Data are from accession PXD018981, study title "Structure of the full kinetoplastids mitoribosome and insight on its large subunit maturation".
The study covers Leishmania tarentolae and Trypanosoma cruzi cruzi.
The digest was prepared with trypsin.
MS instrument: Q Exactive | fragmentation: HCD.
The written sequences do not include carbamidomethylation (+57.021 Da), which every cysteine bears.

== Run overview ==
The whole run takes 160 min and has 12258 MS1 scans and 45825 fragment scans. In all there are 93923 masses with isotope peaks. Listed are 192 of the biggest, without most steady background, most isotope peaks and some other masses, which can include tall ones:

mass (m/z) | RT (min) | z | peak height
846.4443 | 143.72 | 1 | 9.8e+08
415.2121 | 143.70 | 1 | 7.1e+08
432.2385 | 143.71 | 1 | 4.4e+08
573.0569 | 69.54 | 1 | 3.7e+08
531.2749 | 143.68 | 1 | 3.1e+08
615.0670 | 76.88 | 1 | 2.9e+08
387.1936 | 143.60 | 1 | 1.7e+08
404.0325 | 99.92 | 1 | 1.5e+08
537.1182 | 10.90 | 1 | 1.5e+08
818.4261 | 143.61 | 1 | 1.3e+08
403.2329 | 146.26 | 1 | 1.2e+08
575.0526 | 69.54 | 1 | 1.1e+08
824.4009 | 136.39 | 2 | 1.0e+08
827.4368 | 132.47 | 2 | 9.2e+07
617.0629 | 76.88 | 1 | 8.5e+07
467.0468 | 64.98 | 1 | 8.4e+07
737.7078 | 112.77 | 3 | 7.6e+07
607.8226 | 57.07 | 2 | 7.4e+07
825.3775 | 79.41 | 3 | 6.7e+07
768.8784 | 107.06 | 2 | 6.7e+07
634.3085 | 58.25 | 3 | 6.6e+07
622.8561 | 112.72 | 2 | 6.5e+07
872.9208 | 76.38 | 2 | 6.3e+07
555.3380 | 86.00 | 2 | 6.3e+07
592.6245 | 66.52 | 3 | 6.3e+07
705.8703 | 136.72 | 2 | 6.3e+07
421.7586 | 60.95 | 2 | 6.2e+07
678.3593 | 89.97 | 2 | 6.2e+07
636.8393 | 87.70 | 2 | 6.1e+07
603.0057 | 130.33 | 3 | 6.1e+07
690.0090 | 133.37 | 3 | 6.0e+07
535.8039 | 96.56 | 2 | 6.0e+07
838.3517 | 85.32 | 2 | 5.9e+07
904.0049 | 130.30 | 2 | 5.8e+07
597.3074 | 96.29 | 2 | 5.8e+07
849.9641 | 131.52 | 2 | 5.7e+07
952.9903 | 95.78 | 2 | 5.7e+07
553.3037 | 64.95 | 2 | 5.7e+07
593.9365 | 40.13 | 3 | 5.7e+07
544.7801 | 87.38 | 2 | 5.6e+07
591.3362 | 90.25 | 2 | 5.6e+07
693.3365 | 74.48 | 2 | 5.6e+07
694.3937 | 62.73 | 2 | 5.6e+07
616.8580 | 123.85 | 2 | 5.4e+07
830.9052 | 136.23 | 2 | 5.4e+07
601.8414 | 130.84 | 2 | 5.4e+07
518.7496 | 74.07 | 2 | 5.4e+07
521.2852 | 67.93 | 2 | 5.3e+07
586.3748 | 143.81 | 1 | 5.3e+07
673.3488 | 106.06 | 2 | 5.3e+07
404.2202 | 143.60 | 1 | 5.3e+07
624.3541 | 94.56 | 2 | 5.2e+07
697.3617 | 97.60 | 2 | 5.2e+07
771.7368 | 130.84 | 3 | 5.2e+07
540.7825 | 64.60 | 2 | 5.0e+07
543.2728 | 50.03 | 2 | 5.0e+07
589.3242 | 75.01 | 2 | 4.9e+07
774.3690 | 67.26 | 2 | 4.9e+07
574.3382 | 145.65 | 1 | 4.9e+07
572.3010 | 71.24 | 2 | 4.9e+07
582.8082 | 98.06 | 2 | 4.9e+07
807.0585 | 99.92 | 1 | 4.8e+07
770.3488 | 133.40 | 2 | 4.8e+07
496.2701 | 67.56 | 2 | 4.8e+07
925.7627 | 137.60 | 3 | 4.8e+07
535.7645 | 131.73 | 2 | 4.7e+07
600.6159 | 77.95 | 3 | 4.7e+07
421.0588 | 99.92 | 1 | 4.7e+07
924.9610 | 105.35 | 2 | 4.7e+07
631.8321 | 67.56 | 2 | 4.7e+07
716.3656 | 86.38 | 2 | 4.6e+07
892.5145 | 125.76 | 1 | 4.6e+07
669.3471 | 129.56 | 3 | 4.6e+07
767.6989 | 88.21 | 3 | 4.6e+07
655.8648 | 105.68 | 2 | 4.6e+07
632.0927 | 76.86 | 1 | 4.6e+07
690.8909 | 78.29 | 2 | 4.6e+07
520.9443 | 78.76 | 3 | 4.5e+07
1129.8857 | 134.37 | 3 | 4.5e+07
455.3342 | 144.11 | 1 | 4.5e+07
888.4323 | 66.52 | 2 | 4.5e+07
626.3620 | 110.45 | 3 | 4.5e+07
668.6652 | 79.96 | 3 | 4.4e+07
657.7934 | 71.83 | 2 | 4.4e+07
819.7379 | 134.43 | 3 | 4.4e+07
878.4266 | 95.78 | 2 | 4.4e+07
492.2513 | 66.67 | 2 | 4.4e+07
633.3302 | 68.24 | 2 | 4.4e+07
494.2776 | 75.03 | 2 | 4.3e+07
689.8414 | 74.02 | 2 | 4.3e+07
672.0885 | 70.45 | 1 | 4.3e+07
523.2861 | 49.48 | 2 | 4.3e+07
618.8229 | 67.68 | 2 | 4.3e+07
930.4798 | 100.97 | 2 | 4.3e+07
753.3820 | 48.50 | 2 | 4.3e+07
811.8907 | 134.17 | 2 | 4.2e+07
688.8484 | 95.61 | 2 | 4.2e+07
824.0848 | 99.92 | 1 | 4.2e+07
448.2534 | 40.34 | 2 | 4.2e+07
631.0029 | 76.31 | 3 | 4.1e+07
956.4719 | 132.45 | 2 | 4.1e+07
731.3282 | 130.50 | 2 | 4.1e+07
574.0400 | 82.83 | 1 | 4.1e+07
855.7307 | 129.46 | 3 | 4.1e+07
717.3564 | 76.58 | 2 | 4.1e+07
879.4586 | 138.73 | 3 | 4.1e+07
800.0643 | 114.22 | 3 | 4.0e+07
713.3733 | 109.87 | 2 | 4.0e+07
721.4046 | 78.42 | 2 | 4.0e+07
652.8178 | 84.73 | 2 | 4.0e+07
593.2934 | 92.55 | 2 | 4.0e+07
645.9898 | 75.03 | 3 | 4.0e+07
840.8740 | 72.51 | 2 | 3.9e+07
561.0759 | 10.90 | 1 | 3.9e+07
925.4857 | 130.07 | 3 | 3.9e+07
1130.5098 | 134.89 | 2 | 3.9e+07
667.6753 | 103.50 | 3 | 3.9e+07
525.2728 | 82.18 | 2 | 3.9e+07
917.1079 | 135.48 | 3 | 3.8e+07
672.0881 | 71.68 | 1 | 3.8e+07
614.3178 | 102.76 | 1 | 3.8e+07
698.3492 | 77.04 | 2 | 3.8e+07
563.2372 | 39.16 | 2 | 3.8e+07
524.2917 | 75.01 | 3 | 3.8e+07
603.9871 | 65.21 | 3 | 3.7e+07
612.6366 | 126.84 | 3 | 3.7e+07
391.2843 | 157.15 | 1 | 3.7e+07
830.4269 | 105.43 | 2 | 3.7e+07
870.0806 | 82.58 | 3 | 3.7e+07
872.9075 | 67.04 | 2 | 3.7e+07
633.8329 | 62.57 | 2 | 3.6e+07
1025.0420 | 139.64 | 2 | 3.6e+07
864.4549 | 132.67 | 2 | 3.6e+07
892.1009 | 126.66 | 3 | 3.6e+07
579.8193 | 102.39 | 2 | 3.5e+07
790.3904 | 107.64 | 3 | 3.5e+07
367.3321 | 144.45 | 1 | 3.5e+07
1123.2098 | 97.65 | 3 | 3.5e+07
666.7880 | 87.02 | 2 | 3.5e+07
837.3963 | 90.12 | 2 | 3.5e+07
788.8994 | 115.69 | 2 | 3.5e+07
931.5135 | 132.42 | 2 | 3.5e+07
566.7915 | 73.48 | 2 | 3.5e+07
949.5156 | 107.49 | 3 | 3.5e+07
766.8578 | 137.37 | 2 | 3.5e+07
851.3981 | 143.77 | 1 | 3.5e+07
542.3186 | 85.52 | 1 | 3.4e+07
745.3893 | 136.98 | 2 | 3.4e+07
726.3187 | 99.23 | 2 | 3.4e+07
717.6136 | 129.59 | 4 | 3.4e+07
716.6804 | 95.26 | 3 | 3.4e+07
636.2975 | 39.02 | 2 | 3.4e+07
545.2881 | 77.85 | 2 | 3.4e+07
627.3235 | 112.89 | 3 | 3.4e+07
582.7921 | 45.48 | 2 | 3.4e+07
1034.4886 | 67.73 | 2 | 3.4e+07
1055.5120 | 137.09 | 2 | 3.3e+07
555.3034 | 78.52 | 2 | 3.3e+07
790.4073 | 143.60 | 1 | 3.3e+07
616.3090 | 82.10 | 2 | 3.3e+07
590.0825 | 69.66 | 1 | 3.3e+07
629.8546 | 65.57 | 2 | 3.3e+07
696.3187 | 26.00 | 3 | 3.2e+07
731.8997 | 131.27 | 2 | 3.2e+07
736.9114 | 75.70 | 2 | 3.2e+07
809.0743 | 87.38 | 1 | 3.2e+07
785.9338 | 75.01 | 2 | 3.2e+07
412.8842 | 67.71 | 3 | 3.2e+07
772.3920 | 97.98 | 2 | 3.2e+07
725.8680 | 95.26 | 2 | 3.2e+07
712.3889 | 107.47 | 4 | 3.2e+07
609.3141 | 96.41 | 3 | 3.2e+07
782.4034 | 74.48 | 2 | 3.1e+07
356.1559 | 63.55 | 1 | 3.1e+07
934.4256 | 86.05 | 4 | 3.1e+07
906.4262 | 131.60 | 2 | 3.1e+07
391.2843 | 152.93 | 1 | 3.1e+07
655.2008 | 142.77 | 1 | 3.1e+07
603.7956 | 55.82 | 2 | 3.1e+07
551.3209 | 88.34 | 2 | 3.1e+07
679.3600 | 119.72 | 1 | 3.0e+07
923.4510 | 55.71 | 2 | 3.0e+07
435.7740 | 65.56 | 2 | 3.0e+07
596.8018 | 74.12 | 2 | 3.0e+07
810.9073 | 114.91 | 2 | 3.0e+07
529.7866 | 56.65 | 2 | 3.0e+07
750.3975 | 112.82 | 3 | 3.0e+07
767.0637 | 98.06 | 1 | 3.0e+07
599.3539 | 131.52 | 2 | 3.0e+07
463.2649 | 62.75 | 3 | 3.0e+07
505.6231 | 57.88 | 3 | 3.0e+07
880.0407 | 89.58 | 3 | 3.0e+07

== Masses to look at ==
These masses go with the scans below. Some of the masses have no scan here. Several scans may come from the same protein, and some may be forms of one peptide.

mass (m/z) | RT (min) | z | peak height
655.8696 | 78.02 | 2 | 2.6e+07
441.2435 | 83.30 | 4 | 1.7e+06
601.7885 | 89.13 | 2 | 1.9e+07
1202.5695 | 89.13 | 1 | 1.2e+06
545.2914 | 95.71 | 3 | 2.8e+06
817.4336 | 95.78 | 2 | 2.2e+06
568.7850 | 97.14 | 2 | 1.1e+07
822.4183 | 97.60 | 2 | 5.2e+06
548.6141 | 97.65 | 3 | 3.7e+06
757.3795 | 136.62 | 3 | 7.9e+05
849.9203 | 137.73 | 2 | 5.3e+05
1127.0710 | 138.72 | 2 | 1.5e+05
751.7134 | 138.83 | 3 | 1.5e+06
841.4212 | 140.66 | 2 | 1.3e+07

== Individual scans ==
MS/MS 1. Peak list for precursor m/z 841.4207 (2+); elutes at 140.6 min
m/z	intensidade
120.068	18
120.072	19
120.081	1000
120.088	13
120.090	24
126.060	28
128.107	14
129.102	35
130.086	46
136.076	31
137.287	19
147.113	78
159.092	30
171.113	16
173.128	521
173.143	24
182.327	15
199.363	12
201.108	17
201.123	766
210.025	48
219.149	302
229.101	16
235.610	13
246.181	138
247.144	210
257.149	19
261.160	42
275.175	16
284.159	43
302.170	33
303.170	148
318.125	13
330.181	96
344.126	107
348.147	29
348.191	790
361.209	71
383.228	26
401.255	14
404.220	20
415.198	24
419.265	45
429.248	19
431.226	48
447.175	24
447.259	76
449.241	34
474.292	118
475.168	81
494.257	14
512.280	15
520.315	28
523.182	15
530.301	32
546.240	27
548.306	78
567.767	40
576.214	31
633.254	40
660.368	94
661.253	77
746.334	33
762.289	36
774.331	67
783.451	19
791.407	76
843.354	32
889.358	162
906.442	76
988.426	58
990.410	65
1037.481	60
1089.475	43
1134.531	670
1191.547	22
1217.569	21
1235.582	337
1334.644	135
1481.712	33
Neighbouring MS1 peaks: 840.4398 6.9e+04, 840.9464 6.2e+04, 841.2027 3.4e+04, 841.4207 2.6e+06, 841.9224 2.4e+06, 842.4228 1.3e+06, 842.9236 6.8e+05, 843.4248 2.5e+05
Ions assigned: 147.11: y(1) +K | 246.18: y(2) +V | 361.21: y(3) +D | 474.29: y(4) +L | 660.37: y(5) +W | 791.41: y(6) +M | 906.44: y(7) +D | 1037.48: y(8) +M | 1134.53: y(9) +P | 567.77: y(9)++ | 1235.58: y(10) +T | 1334.64: y(11) +V | 1481.71: y(12) +F | 201.12: b(2) +SL | 348.19: b(3) +F | 447.26: b(4) +V | 548.31: b(5) +T | 129.10: y(1)-H2O | 130.09: y(1)-NH3 | 1217.57: y(10)-H2O | 330.18: b(3)-H2O | 429.25: b(4)-H2O | 530.30: b(5)-H2O | 173.13: a(2) | 419.27: a(4) | 520.32: a(5) | 219.15: FV-CO internal | 229.10: PM internal | 247.14: FV internal | 261.16: LF internal | 318.13: MW internal | 344.13: PMD internal | 415.20: WLD internal | 475.17: PMDM internal | 546.24: DMWL internal | 774.33: PMDMWL internal | 120.08: immonium F | 159.09: immonium W
Best hit: SLFVTPMDMWLDVK 99%
Protein: Uncharacterized protein (LtaPh_2706400, A0A640KK59)

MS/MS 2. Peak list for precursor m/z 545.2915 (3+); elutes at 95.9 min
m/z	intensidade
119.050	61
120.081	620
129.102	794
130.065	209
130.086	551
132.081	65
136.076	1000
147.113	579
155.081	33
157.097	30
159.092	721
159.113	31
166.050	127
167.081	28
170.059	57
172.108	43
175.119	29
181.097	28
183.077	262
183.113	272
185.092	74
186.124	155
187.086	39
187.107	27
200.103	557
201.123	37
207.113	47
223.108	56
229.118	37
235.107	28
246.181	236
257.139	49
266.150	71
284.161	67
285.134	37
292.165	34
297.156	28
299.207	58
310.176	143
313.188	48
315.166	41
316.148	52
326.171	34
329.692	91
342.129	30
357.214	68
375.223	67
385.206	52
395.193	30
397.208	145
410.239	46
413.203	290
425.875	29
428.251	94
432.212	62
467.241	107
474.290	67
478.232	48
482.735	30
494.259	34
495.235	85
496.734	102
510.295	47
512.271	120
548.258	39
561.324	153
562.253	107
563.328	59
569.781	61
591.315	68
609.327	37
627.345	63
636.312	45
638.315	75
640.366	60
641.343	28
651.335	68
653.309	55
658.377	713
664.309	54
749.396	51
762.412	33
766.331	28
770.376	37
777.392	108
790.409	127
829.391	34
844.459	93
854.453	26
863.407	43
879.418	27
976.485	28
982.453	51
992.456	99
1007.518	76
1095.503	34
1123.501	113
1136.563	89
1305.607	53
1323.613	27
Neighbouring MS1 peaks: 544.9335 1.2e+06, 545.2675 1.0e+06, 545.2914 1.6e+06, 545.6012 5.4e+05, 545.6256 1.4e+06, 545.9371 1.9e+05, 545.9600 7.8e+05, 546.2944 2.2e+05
Ions assigned: 147.11: y(1) +K | 246.18: y(2) +V | 375.22: y(3) +E | 474.29: y(4) +V | 561.32: y(5) +S | 658.38: y(6) +P | 329.69: y(6)++ | 844.46: y(7) +W | 1007.52: y(8) +Y | 1136.56: y(9) +E | 200.10: b(2) +AQ | 313.19: b(3) +L | 627.35: b(6) +GKE | 790.41: b(7) +Y | 976.49: b(8) +W | 129.10: y(1)-H2O | 130.09: y(1)-NH3 | 357.21: y(3)-H2O | 640.37: y(6)-H2O | 183.08: b(2)-NH3 | 172.11: a(2) | 762.41: a(7) | 157.10: PS-CO internal | 159.11: SV-CO internal | 167.08: PS-H2O internal | 185.09: PS internal | 186.12: GK internal | 187.11: SV internal | 201.12: VE-CO internal | 229.12: VE internal | 266.15: PSV-H2O internal | 284.16: PSV internal | 297.16: GKE-H2O internal | 299.21: LGK internal | 315.17: GKE internal | 316.15: SVE internal | 413.20: PSVE internal | 428.25: LGKE internal | 478.23: GKEY internal | 512.27: PSVEV internal | 136.08: immonium Y | 159.09: immonium W
Best hit: AQLGKEYWPSVEVK 99%
Protein: Uncharacterized protein (LtaPh_2706400, A0A640KK59)

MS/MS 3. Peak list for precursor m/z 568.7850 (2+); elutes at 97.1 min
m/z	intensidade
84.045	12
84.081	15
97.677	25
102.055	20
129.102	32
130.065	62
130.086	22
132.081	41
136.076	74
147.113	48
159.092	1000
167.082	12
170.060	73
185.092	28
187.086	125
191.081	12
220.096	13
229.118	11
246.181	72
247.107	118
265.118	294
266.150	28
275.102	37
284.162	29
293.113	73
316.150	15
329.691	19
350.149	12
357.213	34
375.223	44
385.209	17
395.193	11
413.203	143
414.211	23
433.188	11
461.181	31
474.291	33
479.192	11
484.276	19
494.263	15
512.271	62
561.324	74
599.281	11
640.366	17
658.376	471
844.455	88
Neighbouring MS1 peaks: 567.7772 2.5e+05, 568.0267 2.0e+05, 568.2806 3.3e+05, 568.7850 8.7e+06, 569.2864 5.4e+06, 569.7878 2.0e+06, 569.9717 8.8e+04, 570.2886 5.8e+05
Against scan 2, this peptide measures about 497.30 Da lighter. The peaks in common include scan 2's y(1), y(2), y(3), y(4), y(5), y(6), y(6)++ and y(7). Moved by the same mass: scan 2's b(7) to 293.11 (b(2) here), b(8) to 479.19 (b(3) here).
Ions assigned: 147.11: y(1) +K | 246.18: y(2) +V | 375.22: y(3) +E | 474.29: y(4) +V | 561.32: y(5) +S | 658.38: y(6) +P | 329.69: y(6)++ | 844.46: y(7) +W | 293.11: b(2) +EY | 479.19: b(3) +W | 129.10: y(1)-H2O | 130.09: y(1)-NH3 | 357.21: y(3)-H2O | 640.37: y(6)-H2O | 275.10: b(2)-H2O | 461.18: b(3)-H2O | 102.06: a(1) | 265.12: a(2) | 167.08: PS-H2O internal | 185.09: PS internal | 229.12: VE internal | 266.15: PSV-H2O internal | 284.16: PSV internal | 316.15: SVE internal | 350.15: YW internal | 413.20: PSVE internal | 512.27: PSVEV internal | 84.05: immonium E-H2O | 84.08: immonium K-NH3 | 136.08: immonium Y | 159.09: immonium W
Best hit: EYWPSVEVK 99%
Protein: Uncharacterized protein (LtaPh_2706400, A0A640KK59)

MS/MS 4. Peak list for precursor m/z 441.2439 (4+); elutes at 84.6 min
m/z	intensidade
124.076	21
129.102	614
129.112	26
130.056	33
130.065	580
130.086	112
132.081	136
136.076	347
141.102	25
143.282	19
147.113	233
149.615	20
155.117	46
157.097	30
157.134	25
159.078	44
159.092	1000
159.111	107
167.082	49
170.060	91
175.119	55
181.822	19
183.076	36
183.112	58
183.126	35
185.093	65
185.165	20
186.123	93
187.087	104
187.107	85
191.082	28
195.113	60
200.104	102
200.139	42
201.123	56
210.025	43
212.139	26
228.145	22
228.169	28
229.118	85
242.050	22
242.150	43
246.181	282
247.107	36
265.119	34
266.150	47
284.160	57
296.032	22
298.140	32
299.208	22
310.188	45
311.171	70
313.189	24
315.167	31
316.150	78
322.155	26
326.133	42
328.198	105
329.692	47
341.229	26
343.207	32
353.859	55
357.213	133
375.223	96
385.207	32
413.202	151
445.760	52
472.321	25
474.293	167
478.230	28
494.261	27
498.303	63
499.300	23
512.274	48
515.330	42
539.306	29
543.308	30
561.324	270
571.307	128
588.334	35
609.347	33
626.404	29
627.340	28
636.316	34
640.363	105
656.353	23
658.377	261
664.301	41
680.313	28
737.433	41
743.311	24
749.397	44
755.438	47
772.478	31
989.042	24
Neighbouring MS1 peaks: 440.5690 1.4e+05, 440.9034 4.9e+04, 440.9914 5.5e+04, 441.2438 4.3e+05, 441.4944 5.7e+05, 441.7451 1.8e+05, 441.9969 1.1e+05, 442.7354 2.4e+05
Compared with scan 2, this peptide measures about 128.09 Da heavier. The peaks in common include scan 2's y(1), y(2), y(3), y(4), y(5), y(6) and y(6)++. Moved by the same mass: scan 2's b(2) to 328.20 (b(3) here), b(6) to 755.44 (b(7) here).
Ions assigned: 147.11: y(1) +K | 246.18: y(2) +V | 375.22: y(3) +E | 474.29: y(4) +V | 561.32: y(5) +S | 658.38: y(6) +P | 329.69: y(6)++ | 200.14: b(2) +KA | 328.20: b(3) +Q | 498.30: b(5) +LG | 626.40: b(6) +K | 755.44: b(7) +E | 129.10: y(1)-H2O | 130.09: y(1)-NH3 | 228.17: y(2)-H2O | 357.21: y(3)-H2O | 543.31: y(5)-H2O | 640.36: y(6)-H2O | 183.11: b(2)-NH3 | 310.19: b(3)-H2O | 311.17: b(3)-NH3 | 212.14: b(4)-H2O++ | 737.43: b(7)-H2O | 157.10: PS-CO internal | 159.11: SV-CO internal | 167.08: PS-H2O internal | 185.09: PS internal | 186.12: GK internal | 187.11: SV internal | 200.10: AQ internal | 201.12: VE-CO internal | 229.12: VE internal | 242.15: QL internal | 266.15: PSV-H2O internal | 284.16: PSV internal | 298.14: SVE-H2O internal | 299.21: LGK internal | 313.19: AQL internal | 315.17: GKE internal | 316.15: SVE internal | 413.20: PSVE internal | 478.23: GKEY internal | 512.27: PSVEV internal | 136.08: immonium Y | 159.09: immonium W
Best hit: KAQLGKEYWPSVEVK 99%
Protein: Uncharacterized protein (LtaPh_2706400, A0A640KK59)

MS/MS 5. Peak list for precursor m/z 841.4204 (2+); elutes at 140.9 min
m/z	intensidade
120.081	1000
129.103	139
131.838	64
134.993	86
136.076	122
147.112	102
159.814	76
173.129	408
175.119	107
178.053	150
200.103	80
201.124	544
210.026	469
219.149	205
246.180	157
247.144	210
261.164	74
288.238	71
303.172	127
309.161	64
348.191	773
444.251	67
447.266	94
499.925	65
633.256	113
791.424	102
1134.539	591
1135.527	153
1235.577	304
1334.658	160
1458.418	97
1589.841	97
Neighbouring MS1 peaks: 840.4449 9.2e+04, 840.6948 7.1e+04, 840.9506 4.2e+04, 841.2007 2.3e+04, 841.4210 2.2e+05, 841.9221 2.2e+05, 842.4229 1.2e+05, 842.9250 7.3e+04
Same precursor as scan 1 and at about the same time. Recurring here: scan 1's b(3), b(4), y(1), y(2), y(6), y(9), y(10) and y(11).
Ions assigned: 147.11: y(1) +K | 246.18: y(2) +V | 791.42: y(6) | 1134.54: y(9) +PMD | 1235.58: y(10) +T | 1334.66: y(11) +V | 201.12: b(2) +SL | 348.19: b(3) +F | 447.27: b(4) +V | 129.10: y(1)-H2O | 173.13: a(2) | 219.15: FV-CO internal | 247.14: FV internal | 120.08: immonium F
Best hit: SLFVTPMDMWLDVK 99%
Protein: Uncharacterized protein (LtaPh_2706400, A0A640KK59)

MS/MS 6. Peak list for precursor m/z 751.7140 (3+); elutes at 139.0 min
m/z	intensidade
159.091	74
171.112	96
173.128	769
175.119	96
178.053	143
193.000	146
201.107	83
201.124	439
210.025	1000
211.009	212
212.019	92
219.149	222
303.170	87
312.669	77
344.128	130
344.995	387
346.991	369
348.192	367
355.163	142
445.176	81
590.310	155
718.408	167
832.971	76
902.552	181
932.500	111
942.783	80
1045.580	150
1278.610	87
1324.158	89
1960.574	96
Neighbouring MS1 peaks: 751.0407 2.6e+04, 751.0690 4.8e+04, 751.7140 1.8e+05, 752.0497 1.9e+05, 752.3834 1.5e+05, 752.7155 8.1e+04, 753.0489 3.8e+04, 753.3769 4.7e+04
Relative to scan 1, this peptide measures about 571.29 Da heavier. Recurring here: that scan's b(2) and b(3). Shifted by that mass: that scan's y(1) to 718.41 (y(6) here), y(3) to 932.50 (y(8) here), y(4) to 1045.58 (y(9) here).
Ions assigned: 175.12: y(1) +R | 590.31: y(5) | 718.41: y(6) +K | 932.50: y(8) +DV | 1045.58: y(9) +L | 201.12: b(2) +SL | 348.19: b(3) +F | 173.13: a(2) | 344.13: PMD internal | 445.18: TPMD internal | 159.09: immonium W
Best hit: SLFVTPMDMWLDVKGMQVR 90%
Protein: Uncharacterized protein (LtaPh_2706400, A0A640KK59)

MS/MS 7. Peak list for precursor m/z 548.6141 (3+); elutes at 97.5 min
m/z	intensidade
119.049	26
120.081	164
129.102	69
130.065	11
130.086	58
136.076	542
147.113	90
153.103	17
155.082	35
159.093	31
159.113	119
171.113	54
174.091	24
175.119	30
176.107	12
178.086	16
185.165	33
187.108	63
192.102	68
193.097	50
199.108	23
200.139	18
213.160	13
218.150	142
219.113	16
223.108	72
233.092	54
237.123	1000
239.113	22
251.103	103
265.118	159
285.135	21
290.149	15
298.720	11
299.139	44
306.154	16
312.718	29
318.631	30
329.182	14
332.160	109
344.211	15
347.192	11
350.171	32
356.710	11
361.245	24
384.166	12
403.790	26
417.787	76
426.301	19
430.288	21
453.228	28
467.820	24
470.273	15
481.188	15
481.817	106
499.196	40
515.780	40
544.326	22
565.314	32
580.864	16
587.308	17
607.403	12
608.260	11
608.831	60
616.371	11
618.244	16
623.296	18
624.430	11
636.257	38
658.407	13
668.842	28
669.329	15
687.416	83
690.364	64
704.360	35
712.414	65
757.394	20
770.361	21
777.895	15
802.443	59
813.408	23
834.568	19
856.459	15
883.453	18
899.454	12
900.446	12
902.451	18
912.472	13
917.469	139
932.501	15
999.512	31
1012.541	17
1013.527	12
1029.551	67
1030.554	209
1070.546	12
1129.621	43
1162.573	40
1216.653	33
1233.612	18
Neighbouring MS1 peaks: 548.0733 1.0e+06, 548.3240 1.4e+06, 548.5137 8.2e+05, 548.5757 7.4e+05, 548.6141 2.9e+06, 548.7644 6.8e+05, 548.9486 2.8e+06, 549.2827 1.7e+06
Ions assigned: 147.11: y(1) +K | 218.15: y(2) +A | 347.19: y(3) +E | 687.42: y(6) +ARI | 344.21: y(6)++ | 802.44: y(7) +D | 917.47: y(8) +D | 1030.55: y(9) +L | 515.78: y(9)++ | 1129.62: y(10) +V | 565.31: y(10)++ | 1216.65: y(11) +S | 608.83: y(11)++ | 690.36: y(12)++ +Y | 265.12: b(2) +TY | 129.10: y(1)-H2O | 130.09: y(1)-NH3 | 200.14: y(2)-H2O | 329.18: y(3)-H2O | 899.45: y(8)-H2O | 900.45: y(8)-NH3 | 1012.54: y(9)-H2O | 1013.53: y(9)-NH3 | 237.12: a(2) | 159.11: SV-CO internal | 185.17: VL-CO internal | 187.11: SV internal | 213.16: VL internal | 223.11: YS-CO internal | 233.09: YS-H2O internal | 251.10: YS internal | 332.16: YSV-H2O internal | 350.17: YSV internal | 470.27: ARIE internal | 136.08: immonium Y
Best hit: TYYSVLDDARIEAK 99%
Protein: Uncharacterized protein (LtaPh_2706400, A0A640KK59)
Probable second peptide in the scan: RRVIVPIQPTPGYPAHFIK (4+), giving 544.33: y(4) | 624.43: b(5) | 712.41: y(6) | 834.57: b(7) | 932.50: y(8) | 1029.55: y(9)

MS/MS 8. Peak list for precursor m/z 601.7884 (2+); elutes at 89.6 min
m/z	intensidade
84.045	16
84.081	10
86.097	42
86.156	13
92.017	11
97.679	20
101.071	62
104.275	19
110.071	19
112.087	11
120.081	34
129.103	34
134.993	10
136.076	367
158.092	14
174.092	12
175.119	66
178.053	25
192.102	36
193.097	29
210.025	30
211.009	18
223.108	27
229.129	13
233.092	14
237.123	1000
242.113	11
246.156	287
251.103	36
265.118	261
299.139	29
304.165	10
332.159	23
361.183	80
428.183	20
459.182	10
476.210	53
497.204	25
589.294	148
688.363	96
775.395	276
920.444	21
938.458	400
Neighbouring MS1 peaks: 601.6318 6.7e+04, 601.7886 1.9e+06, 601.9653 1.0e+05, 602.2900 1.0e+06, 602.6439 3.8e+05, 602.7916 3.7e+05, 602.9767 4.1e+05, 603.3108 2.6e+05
Relative to scan 7, the neutral mass is about 441.26 Da lighter. Shared peaks include scan 7's b(2). Shifted by that mass: scan 7's y(6) to 246.16 (y(2) here), y(7) to 361.18 (y(3) here), y(8) to 476.21 (y(4) here), y(9) to 589.29 (y(5) here), y(10) to 688.36 (y(6) here).
Ions assigned: 175.12: y(1) +R | 246.16: y(2) +A | 361.18: y(3) +D | 476.21: y(4) +D | 589.29: y(5) +L | 688.36: y(6) +V | 775.40: y(7) +S | 938.46: y(8) +Y | 265.12: b(2) +TY | 428.18: b(3) +Y | 158.09: y(1)-NH3 | 229.13: y(2)-NH3 | 459.18: y(4)-NH3 | 920.44: y(8)-H2O | 497.20: b(4)-H2O | 237.12: a(2) | 223.11: YS-CO internal | 233.09: YS-H2O internal | 251.10: YS internal | 86.10: immonium L/I | 112.09: immonium R-NH3 | 136.08: immonium Y
Best hit: TYYSVLDDAR 99%
Protein: Uncharacterized protein (LtaPh_2706400, A0A640KK59)

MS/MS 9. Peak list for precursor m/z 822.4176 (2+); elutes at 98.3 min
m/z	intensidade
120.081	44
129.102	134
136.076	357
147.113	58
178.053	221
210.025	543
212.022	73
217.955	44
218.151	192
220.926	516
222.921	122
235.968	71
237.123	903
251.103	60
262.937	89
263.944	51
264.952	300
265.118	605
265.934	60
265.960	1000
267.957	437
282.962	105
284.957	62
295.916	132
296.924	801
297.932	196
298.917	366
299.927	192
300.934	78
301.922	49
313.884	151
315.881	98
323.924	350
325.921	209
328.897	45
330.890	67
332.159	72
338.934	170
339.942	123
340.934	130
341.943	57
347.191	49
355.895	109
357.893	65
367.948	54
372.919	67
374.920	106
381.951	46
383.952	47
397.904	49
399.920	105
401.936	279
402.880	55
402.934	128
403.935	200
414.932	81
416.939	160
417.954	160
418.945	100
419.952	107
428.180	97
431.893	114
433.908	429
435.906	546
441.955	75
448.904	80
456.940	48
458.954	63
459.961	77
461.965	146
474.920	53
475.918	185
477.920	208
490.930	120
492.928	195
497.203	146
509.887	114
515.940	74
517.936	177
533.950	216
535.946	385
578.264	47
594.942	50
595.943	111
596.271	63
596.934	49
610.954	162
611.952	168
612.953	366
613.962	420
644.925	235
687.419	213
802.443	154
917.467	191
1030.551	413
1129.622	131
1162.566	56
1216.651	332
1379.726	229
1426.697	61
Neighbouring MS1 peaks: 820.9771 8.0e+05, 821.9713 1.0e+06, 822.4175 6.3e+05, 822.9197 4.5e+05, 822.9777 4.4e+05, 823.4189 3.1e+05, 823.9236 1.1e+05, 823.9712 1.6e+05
The same neutral mass as scan 7, in a different charge state. Recurring here: scan 7's y(2), y(3), y(6), y(7), y(8), y(9), y(10) and y(11).
Ions assigned: 147.11: y(1) +K | 218.15: y(2) +A | 347.19: y(3) +E | 687.42: y(6) +ARI | 802.44: y(7) +D | 917.47: y(8) +D | 1030.55: y(9) +L | 1129.62: y(10) +V | 1216.65: y(11) +S | 1379.73: y(12) +Y | 265.12: b(2) +TY | 428.18: b(3) +Y | 1426.70: b(12) | 129.10: y(1)-H2O | 497.20: b(4)-H2O | 596.27: b(5)-H2O | 237.12: a(2) | 136.08: immonium Y
Best hit: TYYSVLDDARIEAK 99%
Protein: Uncharacterized protein (LtaPh_2706400, A0A640KK59)

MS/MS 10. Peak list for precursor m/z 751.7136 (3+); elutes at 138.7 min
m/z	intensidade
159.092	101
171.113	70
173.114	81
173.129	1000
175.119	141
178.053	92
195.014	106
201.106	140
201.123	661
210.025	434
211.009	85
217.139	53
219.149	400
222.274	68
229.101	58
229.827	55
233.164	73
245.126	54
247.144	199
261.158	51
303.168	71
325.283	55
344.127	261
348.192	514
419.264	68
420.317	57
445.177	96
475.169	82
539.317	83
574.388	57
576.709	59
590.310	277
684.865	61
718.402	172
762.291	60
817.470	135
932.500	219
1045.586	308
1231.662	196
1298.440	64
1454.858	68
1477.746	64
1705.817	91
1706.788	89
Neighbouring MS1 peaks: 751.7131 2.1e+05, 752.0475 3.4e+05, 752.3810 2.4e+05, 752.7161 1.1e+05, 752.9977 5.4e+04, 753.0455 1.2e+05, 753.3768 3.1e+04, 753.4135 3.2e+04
Same precursor as scan 6 and at about the same time. Recurring here: scan 6's b(2), b(3), y(1), y(5), y(6), y(8) and y(9).
Ions assigned: 175.12: y(1) +R | 590.31: y(5) | 718.40: y(6) +K | 817.47: y(7) +V | 932.50: y(8) +D | 1045.59: y(9) +L | 1231.66: y(10) +W | 1477.75: y(12) +DM | 1705.82: y(14) +PM | 201.12: b(2) +SL | 348.19: b(3) +F | 173.13: a(2) | 201.11: PM-CO internal | 219.15: FV-CO internal | 229.10: PM internal | 233.16: LF-CO internal | 247.14: FV internal | 261.16: LF internal | 344.13: PMD internal | 445.18: TPMD internal | 475.17: PMDM internal | 159.09: immonium W
Best hit: SLFVTPMDMWLDVKGMQVR 99%
Protein: Uncharacterized protein (LtaPh_2706400, A0A640KK59)

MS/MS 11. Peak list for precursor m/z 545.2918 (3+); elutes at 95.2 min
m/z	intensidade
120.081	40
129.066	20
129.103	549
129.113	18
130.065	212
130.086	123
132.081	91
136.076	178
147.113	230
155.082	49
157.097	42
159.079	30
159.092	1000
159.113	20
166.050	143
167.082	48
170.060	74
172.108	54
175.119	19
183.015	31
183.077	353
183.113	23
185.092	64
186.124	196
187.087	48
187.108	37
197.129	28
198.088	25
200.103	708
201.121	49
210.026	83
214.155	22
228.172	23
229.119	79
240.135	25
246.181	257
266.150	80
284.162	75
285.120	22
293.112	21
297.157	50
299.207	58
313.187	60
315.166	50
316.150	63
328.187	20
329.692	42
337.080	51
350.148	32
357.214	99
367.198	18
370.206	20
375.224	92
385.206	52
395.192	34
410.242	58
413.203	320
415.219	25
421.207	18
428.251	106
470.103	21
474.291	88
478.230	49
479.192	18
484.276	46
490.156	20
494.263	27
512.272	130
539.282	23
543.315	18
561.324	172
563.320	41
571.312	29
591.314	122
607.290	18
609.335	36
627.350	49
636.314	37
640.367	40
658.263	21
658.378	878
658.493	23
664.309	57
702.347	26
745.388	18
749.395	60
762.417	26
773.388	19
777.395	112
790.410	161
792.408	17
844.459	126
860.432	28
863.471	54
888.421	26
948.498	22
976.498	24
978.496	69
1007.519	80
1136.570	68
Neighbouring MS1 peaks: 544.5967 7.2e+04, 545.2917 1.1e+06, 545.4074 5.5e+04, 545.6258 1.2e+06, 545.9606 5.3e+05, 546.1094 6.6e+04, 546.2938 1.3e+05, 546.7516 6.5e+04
The same precursor as scan 2. Shared peaks include that scan's y(3), y(4), y(5), y(6), y(6)++, y(7), y(8) and y(9).
Ions assigned: 147.11: y(1) +K | 246.18: y(2) +V | 375.22: y(3) +E | 474.29: y(4) +V | 561.32: y(5) +S | 658.38: y(6) +P | 329.69: y(6)++ | 844.46: y(7) +W | 1007.52: y(8) +Y | 1136.57: y(9) +E | 200.10: b(2) +AQ | 313.19: b(3) +L | 370.21: b(4) +G | 627.35: b(6) +KE | 790.41: b(7) +Y | 976.50: b(8) +W | 129.10: y(1)-H2O | 130.09: y(1)-NH3 | 228.17: y(2)-H2O | 357.21: y(3)-H2O | 543.32: y(5)-H2O | 640.37: y(6)-H2O | 183.08: b(2)-NH3 | 609.34: b(6)-H2O | 773.39: b(7)-NH3 | 172.11: a(2) | 762.42: a(7) | 948.50: a(8) | 157.10: PS-CO internal | 159.11: SV-CO internal | 167.08: PS-H2O internal | 185.09: PS internal | 186.12: GK internal | 187.11: SV internal | 229.12: VE internal | 266.15: PSV-H2O internal | 284.16: PSV internal | 293.11: EY internal | 297.16: GKE-H2O internal | 299.21: LGK internal | 315.17: GKE internal | 316.15: SVE internal | 328.19: VEV internal | 350.15: YW internal | 413.20: PSVE internal | 415.22: SVEV internal | 421.21: KEY internal | 428.25: LGKE internal | 478.23: GKEY internal | 479.19: EYW internal | 512.27: PSVEV internal | 607.29: KEYW internal | 136.08: immonium Y | 159.09: immonium W
Best hit: AQLGKEYWPSVEVK 99%
Protein: Uncharacterized protein (LtaPh_2706400, A0A640KK59)

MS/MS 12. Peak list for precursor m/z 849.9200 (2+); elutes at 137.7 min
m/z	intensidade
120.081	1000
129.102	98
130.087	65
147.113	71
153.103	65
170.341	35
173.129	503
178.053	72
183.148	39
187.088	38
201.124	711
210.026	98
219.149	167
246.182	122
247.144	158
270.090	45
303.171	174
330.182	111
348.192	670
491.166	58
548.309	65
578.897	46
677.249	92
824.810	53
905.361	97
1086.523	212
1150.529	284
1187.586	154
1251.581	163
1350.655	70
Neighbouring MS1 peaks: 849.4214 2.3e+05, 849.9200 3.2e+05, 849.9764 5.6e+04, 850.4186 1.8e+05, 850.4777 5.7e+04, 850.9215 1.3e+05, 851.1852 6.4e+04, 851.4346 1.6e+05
Ions assigned: 147.11: y(1) +K | 246.18: y(2) +V | 1150.53: y(9) | 1251.58: y(10) +T | 1350.66: y(11) +V | 201.12: b(2) +SL | 348.19: b(3) +F | 548.31: b(5) +VT | 129.10: y(1)-H2O | 130.09: y(1)-NH3 | 1187.59: y(10)-CH4SO | 330.18: b(3)-H2O | 173.13: a(2) | 219.15: FV-CO internal | 247.14: FV internal | 491.17: PMDM[+15.9949] internal | 120.08: immonium F
Best hit: SLFVTPMDM[+15.9949]WLDVK picked at isotope +1 50%; else SLFVTPM[+15.9949]DMWLDVK picked at isotope +1 35%
These differ only in where the modification sits.
Protein: Uncharacterized protein (LtaPh_2706400, A0A640KK59)

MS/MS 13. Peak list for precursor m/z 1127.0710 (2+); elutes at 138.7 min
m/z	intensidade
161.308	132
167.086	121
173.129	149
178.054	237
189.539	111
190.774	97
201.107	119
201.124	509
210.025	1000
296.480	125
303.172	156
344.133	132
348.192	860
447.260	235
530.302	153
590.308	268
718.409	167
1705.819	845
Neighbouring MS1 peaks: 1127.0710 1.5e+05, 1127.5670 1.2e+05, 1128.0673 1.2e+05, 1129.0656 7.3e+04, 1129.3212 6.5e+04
Same neutral mass as scan 6, at another charge and at about the same time. The peaks in common include that scan's b(2), b(3), y(5) and y(6).
Ions assigned: 590.31: y(5) | 718.41: y(6) +K | 1705.82: y(14) | 201.12: b(2) +SL | 348.19: b(3) +F | 447.26: b(4) +V | 530.30: b(5)-H2O | 173.13: a(2)
Best hit: SLFVTPMDMWLDVKGMQVR 90%
Protein: Uncharacterized protein (LtaPh_2706400, A0A640KK59)

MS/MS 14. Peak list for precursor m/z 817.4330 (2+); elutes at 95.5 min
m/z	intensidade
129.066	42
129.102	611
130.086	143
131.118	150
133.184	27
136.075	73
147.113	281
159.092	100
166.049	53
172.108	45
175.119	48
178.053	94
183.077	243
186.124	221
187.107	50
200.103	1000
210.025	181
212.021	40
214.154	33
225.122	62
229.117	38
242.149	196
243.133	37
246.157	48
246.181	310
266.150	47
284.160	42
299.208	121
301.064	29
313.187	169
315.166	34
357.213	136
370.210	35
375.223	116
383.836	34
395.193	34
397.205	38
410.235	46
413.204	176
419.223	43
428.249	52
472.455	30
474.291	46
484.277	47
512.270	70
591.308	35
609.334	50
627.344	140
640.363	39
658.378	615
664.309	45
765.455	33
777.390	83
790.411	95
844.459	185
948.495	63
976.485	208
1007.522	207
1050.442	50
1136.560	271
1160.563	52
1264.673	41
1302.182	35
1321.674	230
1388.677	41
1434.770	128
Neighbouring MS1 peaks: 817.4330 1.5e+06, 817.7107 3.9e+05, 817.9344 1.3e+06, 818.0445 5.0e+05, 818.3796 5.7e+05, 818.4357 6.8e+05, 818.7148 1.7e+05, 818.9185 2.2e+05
The same neutral mass as scan 2, in a different charge state and at about the same time. The peaks in common include that scan's y(1), y(2), y(3), y(4), y(6), y(7), y(8) and y(9).
Ions assigned: 147.11: y(1) +K | 246.18: y(2) +V | 375.22: y(3) +E | 474.29: y(4) +V | 658.38: y(6) +PS | 844.46: y(7) +W | 1007.52: y(8) +Y | 1136.56: y(9) +E | 1264.67: y(10) +K | 1321.67: y(11) +G | 1434.77: y(12) +L | 200.10: b(2) +AQ | 313.19: b(3) +L | 370.21: b(4) +G | 627.34: b(6) +KE | 790.41: b(7) +Y | 976.49: b(8) +W | 1160.56: b(10) +PS | 1388.68: b(12) +VE | 129.10: y(1)-H2O | 130.09: y(1)-NH3 | 357.21: y(3)-H2O | 640.36: y(6)-H2O | 183.08: b(2)-NH3 | 609.33: b(6)-H2O | 172.11: a(2) | 948.50: a(8) | 186.12: GK internal | 187.11: SV internal | 214.15: QL-CO internal | 229.12: VE internal | 242.15: QL internal | 266.15: PSV-H2O internal | 284.16: PSV internal | 299.21: LGK internal | 315.17: GKE internal | 413.20: PSVE internal | 428.25: LGKE internal | 512.27: PSVEV internal | 136.08: immonium Y | 159.09: immonium W
Best hit: AQLGKEYWPSVEVK 99%
Protein: Uncharacterized protein (LtaPh_2706400, A0A640KK59)

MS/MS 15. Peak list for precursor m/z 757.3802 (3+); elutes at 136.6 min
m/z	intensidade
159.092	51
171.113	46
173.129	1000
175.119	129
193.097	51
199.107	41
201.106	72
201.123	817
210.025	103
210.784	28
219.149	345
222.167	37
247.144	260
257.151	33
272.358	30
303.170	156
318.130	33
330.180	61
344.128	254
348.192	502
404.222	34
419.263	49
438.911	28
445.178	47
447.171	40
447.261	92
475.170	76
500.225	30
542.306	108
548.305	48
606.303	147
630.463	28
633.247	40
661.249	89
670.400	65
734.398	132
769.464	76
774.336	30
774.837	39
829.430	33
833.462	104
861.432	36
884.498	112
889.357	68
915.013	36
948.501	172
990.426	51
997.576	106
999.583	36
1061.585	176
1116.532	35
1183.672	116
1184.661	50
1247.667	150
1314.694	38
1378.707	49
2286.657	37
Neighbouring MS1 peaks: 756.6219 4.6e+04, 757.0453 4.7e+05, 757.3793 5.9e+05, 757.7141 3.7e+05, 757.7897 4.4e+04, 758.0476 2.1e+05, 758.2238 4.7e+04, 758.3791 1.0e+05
Ions assigned: 175.12: y(1) +R | 606.30: y(5) | 734.40: y(6) +K | 833.46: y(7) +V | 948.50: y(8) +D | 1061.59: y(9) +L | 1247.67: y(10) +W | 1378.71: y(11) +M | 201.12: b(2) +SL | 348.19: b(3) +F | 447.26: b(4) +V | 548.31: b(5) +T | 542.31: y(5)-CH4SO | 670.40: y(6)-CH4SO | 769.46: y(7)-CH4SO | 884.50: y(8)-CH4SO | 997.58: y(9)-CH4SO | 1314.69: y(11)-CH4SO | 330.18: b(3)-H2O | 173.13: a(2) | 419.26: a(4) | 171.11: TP-CO internal | 199.11: TP internal | 219.15: FV-CO internal | 247.14: FV internal | 318.13: MW internal | 344.13: PMD internal | 445.18: TPMD internal | 475.17: PMDM internal | 661.25: PMDMW internal | 774.34: PMDMWL internal | 159.09: immonium W
Best hit: SLFVTPMDMWLDVKGM[+15.9949]QVR picked at isotope +1 99%
Protein: Uncharacterized protein (LtaPh_2706400, A0A640KK59)

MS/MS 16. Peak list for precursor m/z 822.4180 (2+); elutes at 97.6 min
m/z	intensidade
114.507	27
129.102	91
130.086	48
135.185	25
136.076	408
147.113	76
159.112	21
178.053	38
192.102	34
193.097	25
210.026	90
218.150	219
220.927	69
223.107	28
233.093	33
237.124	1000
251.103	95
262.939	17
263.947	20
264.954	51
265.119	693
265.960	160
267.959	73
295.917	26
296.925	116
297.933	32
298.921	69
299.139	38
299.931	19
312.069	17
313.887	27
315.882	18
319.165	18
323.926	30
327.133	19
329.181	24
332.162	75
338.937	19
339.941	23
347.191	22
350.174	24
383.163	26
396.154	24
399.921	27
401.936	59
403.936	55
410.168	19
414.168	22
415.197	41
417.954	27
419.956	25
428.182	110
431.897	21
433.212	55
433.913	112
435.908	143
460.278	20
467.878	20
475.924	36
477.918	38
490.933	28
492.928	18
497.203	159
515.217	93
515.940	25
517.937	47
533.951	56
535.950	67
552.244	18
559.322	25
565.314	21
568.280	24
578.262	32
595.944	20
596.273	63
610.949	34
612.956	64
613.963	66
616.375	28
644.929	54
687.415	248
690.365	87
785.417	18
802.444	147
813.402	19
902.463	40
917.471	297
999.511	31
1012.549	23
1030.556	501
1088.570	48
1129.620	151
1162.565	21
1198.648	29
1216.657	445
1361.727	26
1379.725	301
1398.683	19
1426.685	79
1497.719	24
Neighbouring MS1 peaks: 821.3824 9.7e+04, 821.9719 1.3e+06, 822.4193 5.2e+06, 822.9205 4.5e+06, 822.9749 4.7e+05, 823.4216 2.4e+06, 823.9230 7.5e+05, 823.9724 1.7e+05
Same precursor as scan 9. The peaks in common include that scan's y(3), y(6), y(7), y(8), y(9), y(10), y(11) and y(12).
Ions assigned: 147.11: y(1) +K | 218.15: y(2) +A | 347.19: y(3) +E | 460.28: y(4) +I | 616.38: y(5) +R | 687.42: y(6) +A | 802.44: y(7) +D | 917.47: y(8) +D | 1030.56: y(9) +L | 1129.62: y(10) +V | 565.31: y(10)++ | 1216.66: y(11) +S | 1379.73: y(12) +Y | 690.37: y(12)++ | 265.12: b(2) +TY | 428.18: b(3) +Y | 515.22: b(4) +S | 1426.69: b(12) | 1497.72: b(13) +A | 129.10: y(1)-H2O | 130.09: y(1)-NH3 | 329.18: y(3)-H2O | 785.42: y(7)-NH3 | 1012.55: y(9)-H2O | 1198.65: y(11)-H2O | 410.17: b(3)-H2O | 497.20: b(4)-H2O | 596.27: b(5)-H2O | 237.12: a(2) | 1398.68: a(12) | 223.11: YS-CO internal | 233.09: YS-H2O internal | 251.10: YS internal | 299.14: YY-CO internal | 327.13: YY internal | 332.16: YSV-H2O internal | 350.17: YSV internal | 396.15: YYS-H2O internal | 414.17: YYS internal | 136.08: immonium Y
Best hit: TYYSVLDDARIEAK 99%
Protein: Uncharacterized protein (LtaPh_2706400, A0A640KK59)

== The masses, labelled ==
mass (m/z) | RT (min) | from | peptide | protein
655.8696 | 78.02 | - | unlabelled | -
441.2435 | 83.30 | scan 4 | KAQLGKEYWPSVEVK | Uncharacterized protein (A0A640KK59)
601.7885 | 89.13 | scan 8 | TYYSVLDDAR | Uncharacterized protein (A0A640KK59)
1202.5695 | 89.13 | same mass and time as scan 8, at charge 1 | TYYSVLDDAR | Uncharacterized protein (A0A640KK59)
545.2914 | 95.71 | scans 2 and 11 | AQLGKEYWPSVEVK | Uncharacterized protein (A0A640KK59)
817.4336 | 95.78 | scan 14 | AQLGKEYWPSVEVK | Uncharacterized protein (A0A640KK59)
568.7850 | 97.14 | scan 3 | EYWPSVEVK | Uncharacterized protein (A0A640KK59)
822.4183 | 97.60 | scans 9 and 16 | TYYSVLDDARIEAK | Uncharacterized protein (A0A640KK59)
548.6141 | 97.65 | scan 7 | TYYSVLDDARIEAK | Uncharacterized protein (A0A640KK59)
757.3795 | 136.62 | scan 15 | SLFVTPMDMWLDVKGM[+15.9949]QVR picked at isotope +1 | Uncharacterized protein (A0A640KK59)
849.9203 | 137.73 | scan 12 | SLFVTPMDM[+15.9949]WLDVK picked at isotope +1 (site uncertain) | Uncharacterized protein (A0A640KK59)
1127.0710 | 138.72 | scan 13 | SLFVTPMDMWLDVKGMQVR | Uncharacterized protein (A0A640KK59)
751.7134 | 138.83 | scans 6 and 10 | SLFVTPMDMWLDVKGMQVR | Uncharacterized protein (A0A640KK59)
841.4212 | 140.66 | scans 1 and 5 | SLFVTPMDMWLDVK | Uncharacterized protein (A0A640KK59)

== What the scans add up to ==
- Scans 1, 2, 3, 4, 5, 6, 7, 8, 9, 10, 11, 12, 13, 14, 15 and 16: 7 peptides of Uncharacterized protein (LtaPh_2706400, A0A640KK59). These scans cover residues 792-806, 816-829 and 844-862 of its 891 residues.